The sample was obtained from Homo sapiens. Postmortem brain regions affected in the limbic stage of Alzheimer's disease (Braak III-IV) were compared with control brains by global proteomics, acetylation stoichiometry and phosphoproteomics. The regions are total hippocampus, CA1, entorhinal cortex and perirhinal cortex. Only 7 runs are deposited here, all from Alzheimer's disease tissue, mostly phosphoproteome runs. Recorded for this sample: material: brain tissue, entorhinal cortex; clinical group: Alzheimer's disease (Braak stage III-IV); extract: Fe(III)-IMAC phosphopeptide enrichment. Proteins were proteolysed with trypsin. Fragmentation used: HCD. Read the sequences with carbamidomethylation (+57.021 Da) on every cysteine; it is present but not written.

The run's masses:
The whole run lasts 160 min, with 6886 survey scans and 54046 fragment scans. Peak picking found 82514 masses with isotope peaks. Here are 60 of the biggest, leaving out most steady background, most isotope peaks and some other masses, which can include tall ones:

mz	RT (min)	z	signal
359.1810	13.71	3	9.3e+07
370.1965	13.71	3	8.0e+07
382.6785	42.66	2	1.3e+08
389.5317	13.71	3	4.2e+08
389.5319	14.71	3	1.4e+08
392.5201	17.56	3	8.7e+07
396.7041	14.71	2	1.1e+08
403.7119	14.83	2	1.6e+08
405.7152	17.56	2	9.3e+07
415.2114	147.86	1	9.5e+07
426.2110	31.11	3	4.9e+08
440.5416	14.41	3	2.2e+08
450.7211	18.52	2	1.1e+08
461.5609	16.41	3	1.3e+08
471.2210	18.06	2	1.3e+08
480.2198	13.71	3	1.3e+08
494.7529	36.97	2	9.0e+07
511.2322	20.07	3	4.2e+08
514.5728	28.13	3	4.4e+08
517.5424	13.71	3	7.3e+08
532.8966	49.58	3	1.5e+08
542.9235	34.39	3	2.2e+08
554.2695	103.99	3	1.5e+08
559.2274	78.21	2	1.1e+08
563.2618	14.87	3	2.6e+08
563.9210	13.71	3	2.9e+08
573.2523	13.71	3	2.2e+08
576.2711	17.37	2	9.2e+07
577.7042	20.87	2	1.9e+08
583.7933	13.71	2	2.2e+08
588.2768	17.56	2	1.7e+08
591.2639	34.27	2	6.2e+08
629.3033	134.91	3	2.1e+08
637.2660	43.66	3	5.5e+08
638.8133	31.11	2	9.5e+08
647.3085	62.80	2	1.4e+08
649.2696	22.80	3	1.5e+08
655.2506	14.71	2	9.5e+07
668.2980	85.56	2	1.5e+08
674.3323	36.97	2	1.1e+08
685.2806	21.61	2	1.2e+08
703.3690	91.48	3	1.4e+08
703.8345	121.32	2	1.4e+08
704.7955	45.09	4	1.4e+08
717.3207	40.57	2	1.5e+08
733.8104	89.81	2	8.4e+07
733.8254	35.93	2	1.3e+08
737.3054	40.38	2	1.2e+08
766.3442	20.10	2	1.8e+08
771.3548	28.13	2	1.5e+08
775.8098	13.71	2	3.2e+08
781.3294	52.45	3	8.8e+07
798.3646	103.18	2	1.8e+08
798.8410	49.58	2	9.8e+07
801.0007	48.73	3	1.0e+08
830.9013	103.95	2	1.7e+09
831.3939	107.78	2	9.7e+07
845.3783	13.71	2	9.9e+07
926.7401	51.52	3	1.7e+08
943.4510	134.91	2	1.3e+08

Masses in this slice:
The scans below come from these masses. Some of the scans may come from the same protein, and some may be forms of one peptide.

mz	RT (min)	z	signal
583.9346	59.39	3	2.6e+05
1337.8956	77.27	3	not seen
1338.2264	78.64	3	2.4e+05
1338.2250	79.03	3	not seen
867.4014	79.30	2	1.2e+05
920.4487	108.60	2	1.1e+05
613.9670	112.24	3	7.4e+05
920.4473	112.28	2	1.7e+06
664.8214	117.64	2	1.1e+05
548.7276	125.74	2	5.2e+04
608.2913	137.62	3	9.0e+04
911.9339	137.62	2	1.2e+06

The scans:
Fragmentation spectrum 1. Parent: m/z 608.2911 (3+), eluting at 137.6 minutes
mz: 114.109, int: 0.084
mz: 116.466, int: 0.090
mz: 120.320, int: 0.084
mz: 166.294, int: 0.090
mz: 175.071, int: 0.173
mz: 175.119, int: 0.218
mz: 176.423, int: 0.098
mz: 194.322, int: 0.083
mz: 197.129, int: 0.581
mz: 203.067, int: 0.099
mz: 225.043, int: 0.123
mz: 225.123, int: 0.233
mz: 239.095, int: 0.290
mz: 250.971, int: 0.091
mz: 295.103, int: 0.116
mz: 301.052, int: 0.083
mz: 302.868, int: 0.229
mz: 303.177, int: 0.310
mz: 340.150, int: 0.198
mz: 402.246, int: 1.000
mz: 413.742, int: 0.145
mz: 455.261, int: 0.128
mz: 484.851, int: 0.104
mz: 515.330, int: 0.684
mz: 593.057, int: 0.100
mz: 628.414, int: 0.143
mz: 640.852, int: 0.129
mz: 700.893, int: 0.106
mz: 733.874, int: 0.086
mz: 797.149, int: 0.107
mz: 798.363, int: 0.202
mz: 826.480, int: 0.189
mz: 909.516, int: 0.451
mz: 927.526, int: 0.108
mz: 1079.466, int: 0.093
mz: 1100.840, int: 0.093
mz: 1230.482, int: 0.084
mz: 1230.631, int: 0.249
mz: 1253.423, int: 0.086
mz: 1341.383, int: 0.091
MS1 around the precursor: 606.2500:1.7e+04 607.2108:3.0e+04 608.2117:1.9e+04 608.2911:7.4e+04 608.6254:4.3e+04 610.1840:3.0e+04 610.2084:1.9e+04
Leading candidate: [-17.0265]-QIDSGSNLTT[+79.9663]DLIVQR [firm]
Peak labels:
mz: 114.109, int: 0.084 ?
mz: 116.466, int: 0.090 ?
mz: 120.320, int: 0.084 ?
mz: 166.294, int: 0.090 ?
mz: 175.071, int: 0.173 internal DS-28
mz: 175.119, int: 0.218 y1
mz: 176.423, int: 0.098 ?
mz: 194.322, int: 0.083 ?
mz: 197.129, int: 0.581 a2
mz: 203.067, int: 0.099 internal DS
mz: 225.043, int: 0.123 ?
mz: 225.123, int: 0.233 b2
mz: 239.095, int: 0.290 ?
mz: 250.971, int: 0.091 ?
mz: 295.103, int: 0.116 ?
mz: 301.052, int: 0.083 ?
mz: 302.868, int: 0.229 ?
mz: 303.177, int: 0.310 y2
mz: 340.150, int: 0.198 b3
mz: 402.246, int: 1.000 y3
mz: 413.742, int: 0.145 y7-98(2+)
mz: 455.261, int: 0.128 ?
mz: 484.851, int: 0.104 ?
mz: 515.330, int: 0.684 y4
mz: 593.057, int: 0.100 ?
mz: 628.414, int: 0.143 y5
mz: 640.852, int: 0.129 ?
mz: 700.893, int: 0.106 ?
mz: 733.874, int: 0.086 ?
mz: 797.149, int: 0.107 ?
mz: 798.363, int: 0.202 b8
mz: 826.480, int: 0.189 y7-98
mz: 909.516, int: 0.451 ?
mz: 927.526, int: 0.108 y8-98
mz: 1079.466, int: 0.093 ?
mz: 1100.840, int: 0.093 ?
mz: 1230.482, int: 0.084 ?
mz: 1230.631, int: 0.249 ?
mz: 1253.423, int: 0.086 ?
mz: 1341.383, int: 0.091 ?

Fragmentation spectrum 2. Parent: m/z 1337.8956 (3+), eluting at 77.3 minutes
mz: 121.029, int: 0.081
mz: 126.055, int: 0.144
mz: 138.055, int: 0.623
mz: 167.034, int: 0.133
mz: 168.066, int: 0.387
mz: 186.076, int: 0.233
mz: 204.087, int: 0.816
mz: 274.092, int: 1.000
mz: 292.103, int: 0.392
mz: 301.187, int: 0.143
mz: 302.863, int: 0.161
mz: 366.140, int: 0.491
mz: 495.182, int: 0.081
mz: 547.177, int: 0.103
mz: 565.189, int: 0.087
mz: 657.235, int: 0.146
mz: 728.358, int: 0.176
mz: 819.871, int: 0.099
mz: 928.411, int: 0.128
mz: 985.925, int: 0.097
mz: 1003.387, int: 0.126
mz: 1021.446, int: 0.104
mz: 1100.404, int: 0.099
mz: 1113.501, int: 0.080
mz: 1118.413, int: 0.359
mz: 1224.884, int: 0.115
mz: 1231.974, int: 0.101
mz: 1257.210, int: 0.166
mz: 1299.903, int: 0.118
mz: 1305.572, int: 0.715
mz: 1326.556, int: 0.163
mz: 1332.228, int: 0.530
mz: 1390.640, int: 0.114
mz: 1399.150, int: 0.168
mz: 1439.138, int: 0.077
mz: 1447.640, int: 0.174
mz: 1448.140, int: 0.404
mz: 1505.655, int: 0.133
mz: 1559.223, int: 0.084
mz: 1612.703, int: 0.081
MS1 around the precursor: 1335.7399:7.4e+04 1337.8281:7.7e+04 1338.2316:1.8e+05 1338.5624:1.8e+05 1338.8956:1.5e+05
Leading candidate: EDEKGDDVDDPENQNSALADTDASGGLTKES[+79.9663]PDTNGPK [tentative]
Peak labels:
mz: 121.029, int: 0.081 ?
mz: 126.055, int: 0.144 ?
mz: 138.055, int: 0.623 ?
mz: 167.034, int: 0.133 ?
mz: 168.066, int: 0.387 ?
mz: 186.076, int: 0.233 ?
mz: 204.087, int: 0.816 ?
mz: 274.092, int: 1.000 ?
mz: 292.103, int: 0.392 ?
mz: 301.187, int: 0.143 y3
mz: 302.863, int: 0.161 ?
mz: 366.140, int: 0.491 ?
mz: 495.182, int: 0.081 ?
mz: 547.177, int: 0.103 ?
mz: 565.189, int: 0.087 ?
mz: 657.235, int: 0.146 b6-17
mz: 728.358, int: 0.176 y7
mz: 819.871, int: 0.099 y16(2+)
mz: 928.411, int: 0.128 ?
mz: 985.925, int: 0.097 ?
mz: 1003.387, int: 0.126 b9
mz: 1021.446, int: 0.104 ?
mz: 1100.404, int: 0.099 b10-18
mz: 1113.501, int: 0.080 ?
mz: 1118.413, int: 0.359 b10
mz: 1224.884, int: 0.115 ?
mz: 1231.974, int: 0.101 ?
mz: 1257.210, int: 0.166 ?
mz: 1299.903, int: 0.118 ?
mz: 1305.572, int: 0.715 ?
mz: 1326.556, int: 0.163 ?
mz: 1332.228, int: 0.530 precursor-17(3+)
mz: 1390.640, int: 0.114 ?
mz: 1399.150, int: 0.168 ?
mz: 1439.138, int: 0.077 y28-17(2+)
mz: 1447.640, int: 0.174 y28(2+)
mz: 1448.140, int: 0.404 y28(2+) M+1
mz: 1505.655, int: 0.133 ?
mz: 1559.223, int: 0.084 ?
mz: 1612.703, int: 0.081 ?

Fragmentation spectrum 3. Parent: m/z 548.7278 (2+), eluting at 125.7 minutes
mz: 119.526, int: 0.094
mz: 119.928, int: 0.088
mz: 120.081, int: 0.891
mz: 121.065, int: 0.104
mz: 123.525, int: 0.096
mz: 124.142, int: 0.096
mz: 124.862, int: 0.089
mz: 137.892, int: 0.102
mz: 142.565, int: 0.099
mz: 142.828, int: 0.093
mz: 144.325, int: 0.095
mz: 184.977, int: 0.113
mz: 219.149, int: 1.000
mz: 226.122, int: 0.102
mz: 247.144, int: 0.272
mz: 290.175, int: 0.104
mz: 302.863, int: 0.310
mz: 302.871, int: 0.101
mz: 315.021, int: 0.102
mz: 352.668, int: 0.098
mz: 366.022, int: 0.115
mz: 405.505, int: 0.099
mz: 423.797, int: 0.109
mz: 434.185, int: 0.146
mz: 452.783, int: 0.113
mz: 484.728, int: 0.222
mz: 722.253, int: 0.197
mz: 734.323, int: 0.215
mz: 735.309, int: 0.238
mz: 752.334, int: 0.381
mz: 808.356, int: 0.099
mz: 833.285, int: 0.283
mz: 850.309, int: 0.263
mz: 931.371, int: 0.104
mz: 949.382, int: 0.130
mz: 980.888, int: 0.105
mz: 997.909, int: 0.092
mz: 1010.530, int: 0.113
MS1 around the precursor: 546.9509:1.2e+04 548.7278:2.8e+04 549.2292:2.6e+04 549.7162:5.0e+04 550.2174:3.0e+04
Leading candidate: FVLS[+79.9663]LDS[+79.9663]R [good]
Peak labels:
mz: 119.526, int: 0.094 ?
mz: 119.928, int: 0.088 ?
mz: 120.081, int: 0.891 F immonium
mz: 121.065, int: 0.104 ?
mz: 123.525, int: 0.096 ?
mz: 124.142, int: 0.096 ?
mz: 124.862, int: 0.089 ?
mz: 137.892, int: 0.102 ?
mz: 142.565, int: 0.099 ?
mz: 142.828, int: 0.093 ?
mz: 144.325, int: 0.095 ?
mz: 184.977, int: 0.113 ?
mz: 219.149, int: 1.000 a2
mz: 226.122, int: 0.102 ?
mz: 247.144, int: 0.272 b2
mz: 290.175, int: 0.104 ?
mz: 302.863, int: 0.310 ?
mz: 302.871, int: 0.101 ?
mz: 315.021, int: 0.102 ?
mz: 352.668, int: 0.098 ?
mz: 366.022, int: 0.115 ?
mz: 405.505, int: 0.099 ?
mz: 423.797, int: 0.109 ?
mz: 434.185, int: 0.146 ?
mz: 452.783, int: 0.113 ?
mz: 484.728, int: 0.222 ?
mz: 722.253, int: 0.197 ?
mz: 734.323, int: 0.215 ?
mz: 735.309, int: 0.238 ?
mz: 752.334, int: 0.381 y6-98
mz: 808.356, int: 0.099 ?
mz: 833.285, int: 0.283 y6-17
mz: 850.309, int: 0.263 y6
mz: 931.371, int: 0.104 y7-18
mz: 949.382, int: 0.130 y7
mz: 980.888, int: 0.105 ?
mz: 997.909, int: 0.092 ?
mz: 1010.530, int: 0.113 ?

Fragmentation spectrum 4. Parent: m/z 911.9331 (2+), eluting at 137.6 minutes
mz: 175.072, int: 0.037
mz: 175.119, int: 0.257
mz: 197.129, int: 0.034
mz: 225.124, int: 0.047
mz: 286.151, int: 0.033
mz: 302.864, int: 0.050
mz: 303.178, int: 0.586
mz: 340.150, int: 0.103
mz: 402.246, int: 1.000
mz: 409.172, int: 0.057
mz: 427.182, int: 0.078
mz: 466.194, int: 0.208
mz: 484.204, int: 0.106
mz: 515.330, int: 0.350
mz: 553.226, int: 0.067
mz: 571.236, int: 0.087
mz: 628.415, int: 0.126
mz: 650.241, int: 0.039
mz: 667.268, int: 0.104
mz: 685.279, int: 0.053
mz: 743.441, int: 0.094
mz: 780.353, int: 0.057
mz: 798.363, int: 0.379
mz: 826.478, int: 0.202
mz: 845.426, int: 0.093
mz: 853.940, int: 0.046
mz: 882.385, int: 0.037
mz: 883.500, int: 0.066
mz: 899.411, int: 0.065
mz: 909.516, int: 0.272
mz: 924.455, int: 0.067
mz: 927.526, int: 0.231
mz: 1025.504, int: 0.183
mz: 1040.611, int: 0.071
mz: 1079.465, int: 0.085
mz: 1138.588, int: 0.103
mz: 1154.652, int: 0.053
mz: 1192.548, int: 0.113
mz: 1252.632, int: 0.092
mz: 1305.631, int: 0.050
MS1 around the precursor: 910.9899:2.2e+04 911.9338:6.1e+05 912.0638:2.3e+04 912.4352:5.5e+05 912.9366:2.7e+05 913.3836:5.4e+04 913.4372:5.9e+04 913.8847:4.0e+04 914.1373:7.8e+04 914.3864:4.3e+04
The same neutral mass as scan 1, in a different charge state and at about the same time. Shared peaks include scan 1's b2, b3, b8, y1, y2, y3, y4 and y5.
Leading candidate: [-17.0265]-QIDSGSNLTT[+79.9663]DLIVQR [firm]
Peak labels:
mz: 175.072, int: 0.037 ?
mz: 175.119, int: 0.257 y1
mz: 197.129, int: 0.034 a2
mz: 225.124, int: 0.047 b2
mz: 286.151, int: 0.033 y2-17
mz: 302.864, int: 0.050 ?
mz: 303.178, int: 0.586 y2
mz: 340.150, int: 0.103 b3
mz: 402.246, int: 1.000 y3
mz: 409.172, int: 0.057 b4-18
mz: 427.182, int: 0.078 b4
mz: 466.194, int: 0.208 b5-18
mz: 484.204, int: 0.106 b5
mz: 515.330, int: 0.350 y4
mz: 553.226, int: 0.067 b6-18
mz: 571.236, int: 0.087 b6
mz: 628.415, int: 0.126 y5
mz: 650.241, int: 0.039 ?
mz: 667.268, int: 0.104 b7-18
mz: 685.279, int: 0.053 b7
mz: 743.441, int: 0.094 y6
mz: 780.353, int: 0.057 b8-18
mz: 798.363, int: 0.379 b8
mz: 826.478, int: 0.202 y7-98
mz: 845.426, int: 0.093 ?
mz: 853.940, int: 0.046 ?
mz: 882.385, int: 0.037 b9-17
mz: 883.500, int: 0.066 ?
mz: 899.411, int: 0.065 b9
mz: 909.516, int: 0.272 ?
mz: 924.455, int: 0.067 y7
mz: 927.526, int: 0.231 y8-98
mz: 1025.504, int: 0.183 y8
mz: 1040.611, int: 0.071 y9-98
mz: 1079.465, int: 0.085 ?
mz: 1138.588, int: 0.103 y9
mz: 1154.652, int: 0.053 y10-98
mz: 1192.548, int: 0.113 ?
mz: 1252.632, int: 0.092 y10
mz: 1305.631, int: 0.050 ?

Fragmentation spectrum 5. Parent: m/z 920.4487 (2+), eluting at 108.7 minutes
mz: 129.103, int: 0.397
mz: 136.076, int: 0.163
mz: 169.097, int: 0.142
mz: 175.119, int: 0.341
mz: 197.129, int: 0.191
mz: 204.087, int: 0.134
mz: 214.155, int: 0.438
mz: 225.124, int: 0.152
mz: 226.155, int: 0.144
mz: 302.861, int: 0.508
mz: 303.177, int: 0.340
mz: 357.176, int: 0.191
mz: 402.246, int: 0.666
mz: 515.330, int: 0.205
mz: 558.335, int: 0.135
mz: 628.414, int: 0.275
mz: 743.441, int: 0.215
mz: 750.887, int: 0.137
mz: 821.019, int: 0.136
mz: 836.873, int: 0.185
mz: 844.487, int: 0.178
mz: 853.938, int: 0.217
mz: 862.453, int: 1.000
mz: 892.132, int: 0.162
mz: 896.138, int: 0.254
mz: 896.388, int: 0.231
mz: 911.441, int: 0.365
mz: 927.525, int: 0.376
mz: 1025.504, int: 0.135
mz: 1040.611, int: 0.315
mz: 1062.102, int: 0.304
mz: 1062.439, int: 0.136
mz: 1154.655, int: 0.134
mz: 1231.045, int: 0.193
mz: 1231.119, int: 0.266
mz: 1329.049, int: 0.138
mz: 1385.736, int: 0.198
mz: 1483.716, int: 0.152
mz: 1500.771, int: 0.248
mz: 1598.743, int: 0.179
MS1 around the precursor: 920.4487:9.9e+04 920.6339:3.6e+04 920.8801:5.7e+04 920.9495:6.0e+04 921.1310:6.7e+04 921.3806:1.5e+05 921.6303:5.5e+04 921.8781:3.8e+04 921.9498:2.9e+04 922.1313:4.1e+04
Compared with scan 4, the neutral mass is about 17.03 Da heavier. Recurring here: that scan's y1, y2, y3, y4, y5, y6 and y8. Moved by the same mass: scan 4's b3 to 357.176.
Leading candidate: QIDSGSNLT[+79.9663]TDLIVQR [good]
Peak labels:
mz: 129.103, int: 0.397 ?
mz: 136.076, int: 0.163 ?
mz: 169.097, int: 0.142 ?
mz: 175.119, int: 0.341 y1
mz: 197.129, int: 0.191 ?
mz: 204.087, int: 0.134 ?
mz: 214.155, int: 0.438 a2
mz: 225.124, int: 0.152 b2-17
mz: 226.155, int: 0.144 ?
mz: 302.861, int: 0.508 ?
mz: 303.177, int: 0.340 y2
mz: 357.176, int: 0.191 b3
mz: 402.246, int: 0.666 y3
mz: 515.330, int: 0.205 y4
mz: 558.335, int: 0.135 ?
mz: 628.414, int: 0.275 y5
mz: 743.441, int: 0.215 y6
mz: 750.887, int: 0.137 y14-98(2+)
mz: 821.019, int: 0.136 ?
mz: 836.873, int: 0.185 ?
mz: 844.487, int: 0.178 y7
mz: 853.938, int: 0.217 ?
mz: 862.453, int: 1.000 ?
mz: 892.132, int: 0.162 ?
mz: 896.138, int: 0.254 ?
mz: 896.388, int: 0.231 ?
mz: 911.441, int: 0.365 precursor-18(2+)
mz: 927.525, int: 0.376 y8-98
mz: 1025.504, int: 0.135 y8
mz: 1040.611, int: 0.315 y9-98
mz: 1062.102, int: 0.304 ?
mz: 1062.439, int: 0.136 ?
mz: 1154.655, int: 0.134 y10-98
mz: 1231.045, int: 0.193 ?
mz: 1231.119, int: 0.266 ?
mz: 1329.049, int: 0.138 ?
mz: 1385.736, int: 0.198 y13-98
mz: 1483.716, int: 0.152 y13
mz: 1500.771, int: 0.248 y14-98
mz: 1598.743, int: 0.179 y14

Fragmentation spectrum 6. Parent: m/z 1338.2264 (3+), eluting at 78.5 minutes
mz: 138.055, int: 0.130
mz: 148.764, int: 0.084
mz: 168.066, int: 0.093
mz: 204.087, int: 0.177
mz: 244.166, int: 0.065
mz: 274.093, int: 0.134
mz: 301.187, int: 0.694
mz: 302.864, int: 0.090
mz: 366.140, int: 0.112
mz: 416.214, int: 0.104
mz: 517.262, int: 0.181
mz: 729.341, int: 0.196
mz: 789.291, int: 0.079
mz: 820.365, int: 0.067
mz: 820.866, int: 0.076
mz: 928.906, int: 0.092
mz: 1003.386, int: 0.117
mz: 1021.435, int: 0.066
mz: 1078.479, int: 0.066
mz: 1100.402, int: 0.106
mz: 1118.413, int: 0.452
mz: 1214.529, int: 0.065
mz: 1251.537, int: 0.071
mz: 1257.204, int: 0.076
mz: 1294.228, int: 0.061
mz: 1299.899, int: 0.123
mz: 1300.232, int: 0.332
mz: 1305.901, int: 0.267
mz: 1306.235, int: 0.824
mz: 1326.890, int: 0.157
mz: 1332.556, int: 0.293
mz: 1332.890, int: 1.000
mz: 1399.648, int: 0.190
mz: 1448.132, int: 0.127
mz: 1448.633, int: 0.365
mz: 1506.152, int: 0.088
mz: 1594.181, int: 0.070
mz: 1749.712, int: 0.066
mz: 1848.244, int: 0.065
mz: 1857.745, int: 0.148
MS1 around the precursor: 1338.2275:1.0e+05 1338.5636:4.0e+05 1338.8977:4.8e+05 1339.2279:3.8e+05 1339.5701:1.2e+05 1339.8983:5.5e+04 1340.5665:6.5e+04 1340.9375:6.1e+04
Leading candidate: EDEKGDDVDDPENQNSALADT[+79.9663]DASGGLTKESPDTN[+0.9840]GPK [tentative]
Peak labels:
mz: 138.055, int: 0.130 ?
mz: 148.764, int: 0.084 ?
mz: 168.066, int: 0.093 ?
mz: 204.087, int: 0.177 ?
mz: 244.166, int: 0.065 y2
mz: 274.093, int: 0.134 ?
mz: 301.187, int: 0.694 y3
mz: 302.864, int: 0.090 ?
mz: 366.140, int: 0.112 ?
mz: 416.214, int: 0.104 y4
mz: 517.262, int: 0.181 y5
mz: 729.341, int: 0.196 y7
mz: 789.291, int: 0.079 b7
mz: 820.365, int: 0.067 ?
mz: 820.866, int: 0.076 ?
mz: 928.906, int: 0.092 ?
mz: 1003.386, int: 0.117 b9
mz: 1021.435, int: 0.066 y20(2+)
mz: 1078.479, int: 0.066 ?
mz: 1100.402, int: 0.106 b10-18
mz: 1118.413, int: 0.452 b10
mz: 1214.529, int: 0.065 ?
mz: 1251.537, int: 0.071 ?
mz: 1257.204, int: 0.076 ?
mz: 1294.228, int: 0.061 ?
mz: 1299.899, int: 0.123 ?
mz: 1300.232, int: 0.332 ?
mz: 1305.901, int: 0.267 ?
mz: 1306.235, int: 0.824 ?
mz: 1326.890, int: 0.157 ?
mz: 1332.556, int: 0.293 precursor-17(3+)
mz: 1332.890, int: 1.000 precursor-17(3+) M+1
mz: 1399.648, int: 0.190 ?
mz: 1448.132, int: 0.127 y28(2+)
mz: 1448.633, int: 0.365 y28(2+) M+1
mz: 1506.152, int: 0.088 ?
mz: 1594.181, int: 0.070 ?
mz: 1749.712, int: 0.066 ?
mz: 1848.244, int: 0.065 b35-17(2+)
mz: 1857.745, int: 0.148 ?

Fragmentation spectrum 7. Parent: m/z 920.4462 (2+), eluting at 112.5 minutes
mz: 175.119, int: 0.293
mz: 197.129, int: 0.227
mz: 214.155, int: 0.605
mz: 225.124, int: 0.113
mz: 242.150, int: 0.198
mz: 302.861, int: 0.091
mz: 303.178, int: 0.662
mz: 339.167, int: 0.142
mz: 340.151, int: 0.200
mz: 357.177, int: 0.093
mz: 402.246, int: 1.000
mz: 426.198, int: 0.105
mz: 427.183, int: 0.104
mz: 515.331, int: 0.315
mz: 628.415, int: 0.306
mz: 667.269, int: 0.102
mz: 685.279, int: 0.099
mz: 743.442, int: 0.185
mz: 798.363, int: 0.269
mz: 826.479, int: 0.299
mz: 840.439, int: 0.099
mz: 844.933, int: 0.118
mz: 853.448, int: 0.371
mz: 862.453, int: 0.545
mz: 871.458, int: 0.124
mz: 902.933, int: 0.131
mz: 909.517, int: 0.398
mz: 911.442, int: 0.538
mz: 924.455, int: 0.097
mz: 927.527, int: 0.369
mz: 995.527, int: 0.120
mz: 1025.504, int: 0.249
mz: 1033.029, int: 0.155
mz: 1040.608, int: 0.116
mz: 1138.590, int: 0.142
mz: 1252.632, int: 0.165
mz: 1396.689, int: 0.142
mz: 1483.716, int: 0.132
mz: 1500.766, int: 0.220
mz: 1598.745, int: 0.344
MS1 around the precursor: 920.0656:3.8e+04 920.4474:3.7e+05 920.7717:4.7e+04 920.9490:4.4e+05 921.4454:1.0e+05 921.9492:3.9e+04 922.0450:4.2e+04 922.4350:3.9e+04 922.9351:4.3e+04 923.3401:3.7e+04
Same precursor as scan 5, but 4 min later. A modification may sit on another residue here, which would move the fragments between the two sites. Shared peaks include that scan's y2, y3, y4, y5, y6, y8, y13 and y14.
Leading candidate: QIDSGSNLTT[+79.9663]DLIVQR [firm]
Peak labels:
mz: 175.119, int: 0.293 y1
mz: 197.129, int: 0.227 ?
mz: 214.155, int: 0.605 a2
mz: 225.124, int: 0.113 b2-17
mz: 242.150, int: 0.198 b2
mz: 302.861, int: 0.091 ?
mz: 303.178, int: 0.662 y2
mz: 339.167, int: 0.142 b3-18
mz: 340.151, int: 0.200 b3-17
mz: 357.177, int: 0.093 b3
mz: 402.246, int: 1.000 y3
mz: 426.198, int: 0.105 b4-18
mz: 427.183, int: 0.104 b4-17
mz: 515.331, int: 0.315 y4
mz: 628.415, int: 0.306 y5
mz: 667.269, int: 0.102 ?
mz: 685.279, int: 0.099 b7-17
mz: 743.442, int: 0.185 y6
mz: 798.363, int: 0.269 b8-17
mz: 826.479, int: 0.299 y7-98
mz: 840.439, int: 0.099 ?
mz: 844.933, int: 0.118 ?
mz: 853.448, int: 0.371 ?
mz: 862.453, int: 0.545 ?
mz: 871.458, int: 0.124 precursor-98(2+)
mz: 902.933, int: 0.131 ?
mz: 909.517, int: 0.398 ?
mz: 911.442, int: 0.538 precursor-18(2+)
mz: 924.455, int: 0.097 y7
mz: 927.527, int: 0.369 y8-98
mz: 995.527, int: 0.120 ?
mz: 1025.504, int: 0.249 y8
mz: 1033.029, int: 0.155 ?
mz: 1040.608, int: 0.116 y9-98
mz: 1138.590, int: 0.142 y9
mz: 1252.632, int: 0.165 y10
mz: 1396.689, int: 0.142 y12
mz: 1483.716, int: 0.132 y13
mz: 1500.766, int: 0.220 y14-98
mz: 1598.745, int: 0.344 y14

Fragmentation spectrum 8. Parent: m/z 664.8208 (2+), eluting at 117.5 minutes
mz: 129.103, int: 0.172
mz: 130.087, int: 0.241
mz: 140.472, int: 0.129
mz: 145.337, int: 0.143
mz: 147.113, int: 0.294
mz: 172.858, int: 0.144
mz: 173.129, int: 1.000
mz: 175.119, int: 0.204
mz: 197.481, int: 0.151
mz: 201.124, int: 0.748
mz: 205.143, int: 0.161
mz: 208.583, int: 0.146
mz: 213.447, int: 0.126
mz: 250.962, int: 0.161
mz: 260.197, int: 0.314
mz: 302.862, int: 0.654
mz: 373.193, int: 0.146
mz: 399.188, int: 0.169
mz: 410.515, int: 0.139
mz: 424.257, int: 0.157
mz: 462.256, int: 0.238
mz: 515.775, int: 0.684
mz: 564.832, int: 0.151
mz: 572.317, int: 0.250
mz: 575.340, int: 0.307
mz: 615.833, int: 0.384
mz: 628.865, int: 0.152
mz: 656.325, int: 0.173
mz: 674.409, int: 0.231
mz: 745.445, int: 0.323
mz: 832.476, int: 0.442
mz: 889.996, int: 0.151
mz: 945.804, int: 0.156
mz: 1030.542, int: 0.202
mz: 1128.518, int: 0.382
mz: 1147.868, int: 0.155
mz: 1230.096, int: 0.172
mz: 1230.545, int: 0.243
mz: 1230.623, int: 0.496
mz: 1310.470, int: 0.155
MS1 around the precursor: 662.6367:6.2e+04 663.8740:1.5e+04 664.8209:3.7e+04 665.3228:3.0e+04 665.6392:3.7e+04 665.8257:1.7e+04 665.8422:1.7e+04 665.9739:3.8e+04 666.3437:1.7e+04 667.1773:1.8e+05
Leading candidate: SLS[+79.9663]ESAVLDSIK [firm]
Peak labels:
mz: 129.103, int: 0.172 y1-18
mz: 130.087, int: 0.241 y1-17
mz: 140.472, int: 0.129 ?
mz: 145.337, int: 0.143 ?
mz: 147.113, int: 0.294 y1
mz: 172.858, int: 0.144 ?
mz: 173.129, int: 1.000 a2
mz: 175.119, int: 0.204 ?
mz: 197.481, int: 0.151 ?
mz: 201.124, int: 0.748 b2
mz: 205.143, int: 0.161 ?
mz: 208.583, int: 0.146 ?
mz: 213.447, int: 0.126 ?
mz: 250.962, int: 0.161 ?
mz: 260.197, int: 0.314 y2
mz: 302.862, int: 0.654 ?
mz: 373.193, int: 0.146 ?
mz: 399.188, int: 0.169 b4-98
mz: 410.515, int: 0.139 ?
mz: 424.257, int: 0.157 ?
mz: 462.256, int: 0.238 y4
mz: 515.775, int: 0.684 y10-98(2+)
mz: 564.832, int: 0.151 ?
mz: 572.317, int: 0.250 y11-98(2+)
mz: 575.340, int: 0.307 y5
mz: 615.833, int: 0.384 precursor-98(2+)
mz: 628.865, int: 0.152 ?
mz: 656.325, int: 0.173 b7-98
mz: 674.409, int: 0.231 y6
mz: 745.445, int: 0.323 y7
mz: 832.476, int: 0.442 y8
mz: 889.996, int: 0.151 ?
mz: 945.804, int: 0.156 ?
mz: 1030.542, int: 0.202 y10-98
mz: 1128.518, int: 0.382 y10
mz: 1147.868, int: 0.155 ?
mz: 1230.096, int: 0.172 ?
mz: 1230.545, int: 0.243 ?
mz: 1230.623, int: 0.496 ?
mz: 1310.470, int: 0.155 ?

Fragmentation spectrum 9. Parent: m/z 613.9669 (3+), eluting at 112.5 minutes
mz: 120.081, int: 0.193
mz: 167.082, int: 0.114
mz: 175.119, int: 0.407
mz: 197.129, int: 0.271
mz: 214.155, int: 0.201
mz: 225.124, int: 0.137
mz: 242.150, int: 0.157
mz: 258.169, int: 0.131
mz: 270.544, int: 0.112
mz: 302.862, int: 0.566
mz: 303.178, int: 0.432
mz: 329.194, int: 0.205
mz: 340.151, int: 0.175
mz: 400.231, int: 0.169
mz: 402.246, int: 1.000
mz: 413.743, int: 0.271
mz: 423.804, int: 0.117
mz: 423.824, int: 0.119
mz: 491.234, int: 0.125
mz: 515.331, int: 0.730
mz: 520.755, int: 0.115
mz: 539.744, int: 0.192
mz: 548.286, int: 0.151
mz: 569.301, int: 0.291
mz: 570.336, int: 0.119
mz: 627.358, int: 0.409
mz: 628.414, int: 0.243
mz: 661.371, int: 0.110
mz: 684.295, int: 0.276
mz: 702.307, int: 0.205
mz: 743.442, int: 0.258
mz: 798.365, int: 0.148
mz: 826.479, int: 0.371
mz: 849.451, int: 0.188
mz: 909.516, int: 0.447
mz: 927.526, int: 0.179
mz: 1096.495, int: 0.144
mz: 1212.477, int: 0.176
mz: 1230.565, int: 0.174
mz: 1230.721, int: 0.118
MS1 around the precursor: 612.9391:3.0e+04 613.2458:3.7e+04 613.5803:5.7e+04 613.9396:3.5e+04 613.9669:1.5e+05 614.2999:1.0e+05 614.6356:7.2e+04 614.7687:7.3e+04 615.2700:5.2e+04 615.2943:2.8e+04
The same neutral mass as scan 7, at another charge and at about the same time. The peaks in common include scan 7's b2, y1, y2, y3, y4, y5 and y6.
Leading candidate: QIDSGSNLTT[+79.9663]DLIVQR [firm]
Peak labels:
mz: 120.081, int: 0.193 ?
mz: 167.082, int: 0.114 ?
mz: 175.119, int: 0.407 y1
mz: 197.129, int: 0.271 ?
mz: 214.155, int: 0.201 a2
mz: 225.124, int: 0.137 b2-17
mz: 242.150, int: 0.157 b2
mz: 258.169, int: 0.131 y4(2+)
mz: 270.544, int: 0.112 ?
mz: 302.862, int: 0.566 ?
mz: 303.178, int: 0.432 y2
mz: 329.194, int: 0.205 ?
mz: 340.151, int: 0.175 b3-17
mz: 400.231, int: 0.169 ?
mz: 402.246, int: 1.000 y3
mz: 413.743, int: 0.271 y7-98(2+)
mz: 423.804, int: 0.117 ?
mz: 423.824, int: 0.119 ?
mz: 491.234, int: 0.125 ?
mz: 515.331, int: 0.730 y4
mz: 520.755, int: 0.115 ?
mz: 539.744, int: 0.192 ?
mz: 548.286, int: 0.151 ?
mz: 569.301, int: 0.291 ?
mz: 570.336, int: 0.119 ?
mz: 627.358, int: 0.409 ?
mz: 628.414, int: 0.243 y5
mz: 661.371, int: 0.110 ?
mz: 684.295, int: 0.276 b7-18
mz: 702.307, int: 0.205 b7
mz: 743.442, int: 0.258 y6
mz: 798.365, int: 0.148 b8-17
mz: 826.479, int: 0.371 y7-98
mz: 849.451, int: 0.188 ?
mz: 909.516, int: 0.447 ?
mz: 927.526, int: 0.179 y8-98
mz: 1096.495, int: 0.144 ?
mz: 1212.477, int: 0.176 b11
mz: 1230.565, int: 0.174 ?
mz: 1230.721, int: 0.118 ?

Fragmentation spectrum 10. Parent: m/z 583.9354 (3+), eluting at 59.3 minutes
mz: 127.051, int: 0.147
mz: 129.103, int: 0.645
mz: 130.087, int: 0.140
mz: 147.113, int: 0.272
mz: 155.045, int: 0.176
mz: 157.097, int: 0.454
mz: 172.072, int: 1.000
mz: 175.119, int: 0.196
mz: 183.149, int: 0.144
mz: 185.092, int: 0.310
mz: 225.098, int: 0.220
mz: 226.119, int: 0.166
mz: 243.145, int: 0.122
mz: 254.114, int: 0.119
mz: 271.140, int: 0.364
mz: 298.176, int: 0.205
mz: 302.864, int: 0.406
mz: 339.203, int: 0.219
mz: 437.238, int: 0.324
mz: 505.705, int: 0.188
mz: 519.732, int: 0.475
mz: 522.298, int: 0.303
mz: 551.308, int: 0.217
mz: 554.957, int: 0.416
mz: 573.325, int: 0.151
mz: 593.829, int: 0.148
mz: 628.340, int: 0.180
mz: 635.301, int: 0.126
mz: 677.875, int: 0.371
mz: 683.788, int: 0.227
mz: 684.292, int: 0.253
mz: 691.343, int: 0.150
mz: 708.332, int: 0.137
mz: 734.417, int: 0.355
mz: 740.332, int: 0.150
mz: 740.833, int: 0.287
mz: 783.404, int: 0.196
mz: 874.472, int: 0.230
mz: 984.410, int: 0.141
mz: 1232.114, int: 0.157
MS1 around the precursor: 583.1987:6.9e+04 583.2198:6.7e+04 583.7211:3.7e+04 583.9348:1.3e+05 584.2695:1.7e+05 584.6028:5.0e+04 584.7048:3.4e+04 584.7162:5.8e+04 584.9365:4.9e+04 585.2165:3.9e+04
Leading candidate: GNVLASHSPM[+15.9949]S[+79.9663]PESIK [tentative]; GNVLASHS[+79.9663]PM[+15.9949]SPESIK [speculative]; GNVLAS[+79.9663]HSPM[+15.9949]SPESIK [speculative]
Peak labels under the best match:
mz: 127.051, int: 0.147 ?
mz: 129.103, int: 0.645 y1-18
mz: 130.087, int: 0.140 y1-17
mz: 147.113, int: 0.272 y1
mz: 155.045, int: 0.176 b2-17
mz: 157.097, int: 0.454 ?
mz: 172.072, int: 1.000 b2
mz: 175.119, int: 0.196 ?
mz: 183.149, int: 0.144 ?
mz: 185.092, int: 0.310 ?
mz: 225.098, int: 0.220 ?
mz: 226.119, int: 0.166 ?
mz: 243.145, int: 0.122 a3
mz: 254.114, int: 0.119 b3-17
mz: 271.140, int: 0.364 b3
mz: 298.176, int: 0.205 ?
mz: 302.864, int: 0.406 ?
mz: 339.203, int: 0.219 ?
mz: 437.238, int: 0.324 ?
mz: 505.705, int: 0.188 ?
mz: 519.732, int: 0.475 ?
mz: 522.298, int: 0.303 ?
mz: 551.308, int: 0.217 ?
mz: 554.957, int: 0.416 ?
mz: 573.325, int: 0.151 y5
mz: 593.829, int: 0.148 ?
mz: 628.340, int: 0.180 ?
mz: 635.301, int: 0.126 ?
mz: 677.875, int: 0.371 ?
mz: 683.788, int: 0.227 y12(2+)
mz: 684.292, int: 0.253 y12(2+) M+1
mz: 691.343, int: 0.150 y13-98(2+)
mz: 708.332, int: 0.137 ?
mz: 734.417, int: 0.355 ?
mz: 740.332, int: 0.150 ?
mz: 740.833, int: 0.287 ?
mz: 783.404, int: 0.196 ?
mz: 874.472, int: 0.230 ?
mz: 984.410, int: 0.141 y8
mz: 1232.114, int: 0.157 ?

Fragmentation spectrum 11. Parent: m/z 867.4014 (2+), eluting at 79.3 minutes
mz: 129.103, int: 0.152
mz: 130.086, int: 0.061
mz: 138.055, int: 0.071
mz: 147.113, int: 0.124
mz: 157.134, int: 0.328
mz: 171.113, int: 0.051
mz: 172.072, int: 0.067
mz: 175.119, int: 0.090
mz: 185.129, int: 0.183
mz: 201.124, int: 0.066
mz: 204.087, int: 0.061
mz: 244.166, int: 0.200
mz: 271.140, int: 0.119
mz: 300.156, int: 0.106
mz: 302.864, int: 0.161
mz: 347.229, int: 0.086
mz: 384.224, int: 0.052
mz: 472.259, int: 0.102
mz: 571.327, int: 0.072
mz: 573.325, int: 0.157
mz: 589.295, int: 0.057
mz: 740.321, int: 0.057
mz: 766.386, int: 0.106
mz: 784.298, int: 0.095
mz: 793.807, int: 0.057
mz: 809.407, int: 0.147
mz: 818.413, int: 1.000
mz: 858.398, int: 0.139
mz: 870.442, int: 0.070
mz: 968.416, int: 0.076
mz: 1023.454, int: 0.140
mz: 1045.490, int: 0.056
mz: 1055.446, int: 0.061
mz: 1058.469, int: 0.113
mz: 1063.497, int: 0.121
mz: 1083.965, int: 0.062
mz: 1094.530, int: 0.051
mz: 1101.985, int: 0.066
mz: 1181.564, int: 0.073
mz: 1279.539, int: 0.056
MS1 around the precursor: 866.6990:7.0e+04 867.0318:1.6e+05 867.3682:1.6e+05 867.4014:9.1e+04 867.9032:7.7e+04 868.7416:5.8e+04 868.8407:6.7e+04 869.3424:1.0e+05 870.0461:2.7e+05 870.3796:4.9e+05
Leading candidate: GNVLASHSPMS[+79.9663]PESIK [firm]
Peak labels:
mz: 129.103, int: 0.152 y1-18
mz: 130.086, int: 0.061 y1-17
mz: 138.055, int: 0.071 ?
mz: 147.113, int: 0.124 y1
mz: 157.134, int: 0.328 internal LA-28
mz: 171.113, int: 0.051 ?
mz: 172.072, int: 0.067 b2
mz: 175.119, int: 0.090 ?
mz: 185.129, int: 0.183 internal LA
mz: 201.124, int: 0.066 internal SI
mz: 204.087, int: 0.061 ?
mz: 244.166, int: 0.200 ?
mz: 271.140, int: 0.119 b3
mz: 300.156, int: 0.106 ?
mz: 302.864, int: 0.161 ?
mz: 347.229, int: 0.086 y3
mz: 384.224, int: 0.052 b4
mz: 472.259, int: 0.102 ?
mz: 571.327, int: 0.072 ?
mz: 573.325, int: 0.157 y5
mz: 589.295, int: 0.057 ?
mz: 740.321, int: 0.057 y6
mz: 766.386, int: 0.106 b8
mz: 784.298, int: 0.095 ?
mz: 793.807, int: 0.057 ?
mz: 809.407, int: 0.147 ?
mz: 818.413, int: 1.000 precursor-98(2+)
mz: 858.398, int: 0.139 precursor-18(2+)
mz: 870.442, int: 0.070 y8-98
mz: 968.416, int: 0.076 y8
mz: 1023.454, int: 0.140 ?
mz: 1045.490, int: 0.056 ?
mz: 1055.446, int: 0.061 y9
mz: 1058.469, int: 0.113 ?
mz: 1063.497, int: 0.121 b11-98
mz: 1083.965, int: 0.062 ?
mz: 1094.530, int: 0.051 y10-98
mz: 1101.985, int: 0.066 ?
mz: 1181.564, int: 0.073 y11-98
mz: 1279.539, int: 0.056 y11

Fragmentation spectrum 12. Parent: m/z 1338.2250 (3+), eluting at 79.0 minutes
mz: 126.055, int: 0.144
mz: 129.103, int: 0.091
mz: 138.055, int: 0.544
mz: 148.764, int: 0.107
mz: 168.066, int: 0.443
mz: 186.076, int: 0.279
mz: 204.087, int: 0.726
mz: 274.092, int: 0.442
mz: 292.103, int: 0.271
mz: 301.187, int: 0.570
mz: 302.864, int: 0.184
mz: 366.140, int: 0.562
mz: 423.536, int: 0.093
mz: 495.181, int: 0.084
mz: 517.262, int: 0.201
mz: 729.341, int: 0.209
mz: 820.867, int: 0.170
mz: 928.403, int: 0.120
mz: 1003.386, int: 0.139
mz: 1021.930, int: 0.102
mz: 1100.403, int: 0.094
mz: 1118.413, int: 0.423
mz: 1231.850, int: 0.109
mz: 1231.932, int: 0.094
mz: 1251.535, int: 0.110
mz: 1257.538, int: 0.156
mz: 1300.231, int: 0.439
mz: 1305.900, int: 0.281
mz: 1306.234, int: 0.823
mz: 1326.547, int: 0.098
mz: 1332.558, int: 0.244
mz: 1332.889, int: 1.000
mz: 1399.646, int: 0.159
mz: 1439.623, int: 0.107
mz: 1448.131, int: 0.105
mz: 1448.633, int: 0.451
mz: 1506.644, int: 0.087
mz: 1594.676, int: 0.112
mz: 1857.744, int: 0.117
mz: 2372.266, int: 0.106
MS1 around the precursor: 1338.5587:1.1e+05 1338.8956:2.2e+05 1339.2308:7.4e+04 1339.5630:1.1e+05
Leading candidate: EDEKGDDVDDPENQNSALADT[+79.9663]DASGGLTKESPDTN[+0.9840]GPK [tentative]
Peak labels:
mz: 126.055, int: 0.144 ?
mz: 129.103, int: 0.091 y1-18
mz: 138.055, int: 0.544 ?
mz: 148.764, int: 0.107 ?
mz: 168.066, int: 0.443 ?
mz: 186.076, int: 0.279 ?
mz: 204.087, int: 0.726 ?
mz: 274.092, int: 0.442 ?
mz: 292.103, int: 0.271 ?
mz: 301.187, int: 0.570 y3
mz: 302.864, int: 0.184 ?
mz: 366.140, int: 0.562 ?
mz: 423.536, int: 0.093 ?
mz: 495.181, int: 0.084 ?
mz: 517.262, int: 0.201 y5
mz: 729.341, int: 0.209 y7
mz: 820.867, int: 0.170 ?
mz: 928.403, int: 0.120 y18(2+)
mz: 1003.386, int: 0.139 b9
mz: 1021.930, int: 0.102 b19(2+)
mz: 1100.403, int: 0.094 b10-18
mz: 1118.413, int: 0.423 b10
mz: 1231.850, int: 0.109 ?
mz: 1231.932, int: 0.094 ?
mz: 1251.535, int: 0.110 ?
mz: 1257.538, int: 0.156 ?
mz: 1300.231, int: 0.439 ?
mz: 1305.900, int: 0.281 ?
mz: 1306.234, int: 0.823 ?
mz: 1326.547, int: 0.098 ?
mz: 1332.558, int: 0.244 precursor-17(3+)
mz: 1332.889, int: 1.000 precursor-17(3+) M+1
mz: 1399.646, int: 0.159 ?
mz: 1439.623, int: 0.107 y28-17(2+)
mz: 1448.131, int: 0.105 y28(2+)
mz: 1448.633, int: 0.451 ?
mz: 1506.644, int: 0.087 ?
mz: 1594.676, int: 0.112 ?
mz: 1857.744, int: 0.117 ?
mz: 2372.266, int: 0.106 ?

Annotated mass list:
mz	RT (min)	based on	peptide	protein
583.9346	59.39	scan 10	GNVLASHSPM[+15.9949]S[+79.9663]PESIK (site uncertain)	DOCK3
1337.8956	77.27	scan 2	EDEKGDDVDDPENQNSALADTDASGGLTKES[+79.9663]PDTNGPK (only a guess)	AKAP12, if the peptide is right
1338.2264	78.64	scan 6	EDEKGDDVDDPENQNSALADT[+79.9663]DASGGLTKESPDTN[+0.9840]GPK (uncertain)	AKAP12, if the peptide is right
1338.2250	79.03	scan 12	EDEKGDDVDDPENQNSALADT[+79.9663]DASGGLTKESPDTN[+0.9840]GPK (uncertain)	AKAP12, if the peptide is right
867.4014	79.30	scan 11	GNVLASHSPMS[+79.9663]PESIK	DOCK3
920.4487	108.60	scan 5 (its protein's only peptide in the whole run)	QIDSGSNLT[+79.9663]TDLIVQR	PCYT2 (rests on one peptide)
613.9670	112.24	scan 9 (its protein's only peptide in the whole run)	QIDSGSNLTT[+79.9663]DLIVQR	PCYT2 (rests on one peptide)
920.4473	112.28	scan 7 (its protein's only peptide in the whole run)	QIDSGSNLTT[+79.9663]DLIVQR	PCYT2 (rests on one peptide)
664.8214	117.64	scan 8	SLS[+79.9663]ESAVLDSIK	DOCK3
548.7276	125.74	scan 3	FVLS[+79.9663]LDS[+79.9663]R	DOCK3
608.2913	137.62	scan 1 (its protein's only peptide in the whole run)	[-17.0265]-QIDSGSNLTT[+79.9663]DLIVQR	PCYT2 (rests on one peptide)
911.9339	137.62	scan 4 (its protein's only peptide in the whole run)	[-17.0265]-QIDSGSNLTT[+79.9663]DLIVQR	PCYT2 (rests on one peptide)

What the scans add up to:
- Scans 3, 8, 10 and 11: 3 peptides of Dedicator of cytokinesis protein 3 (DOCK3, Q8IZD9). These scans cover residues 769-776, 1648-1663 and 1938-1949 of its 2030 residues.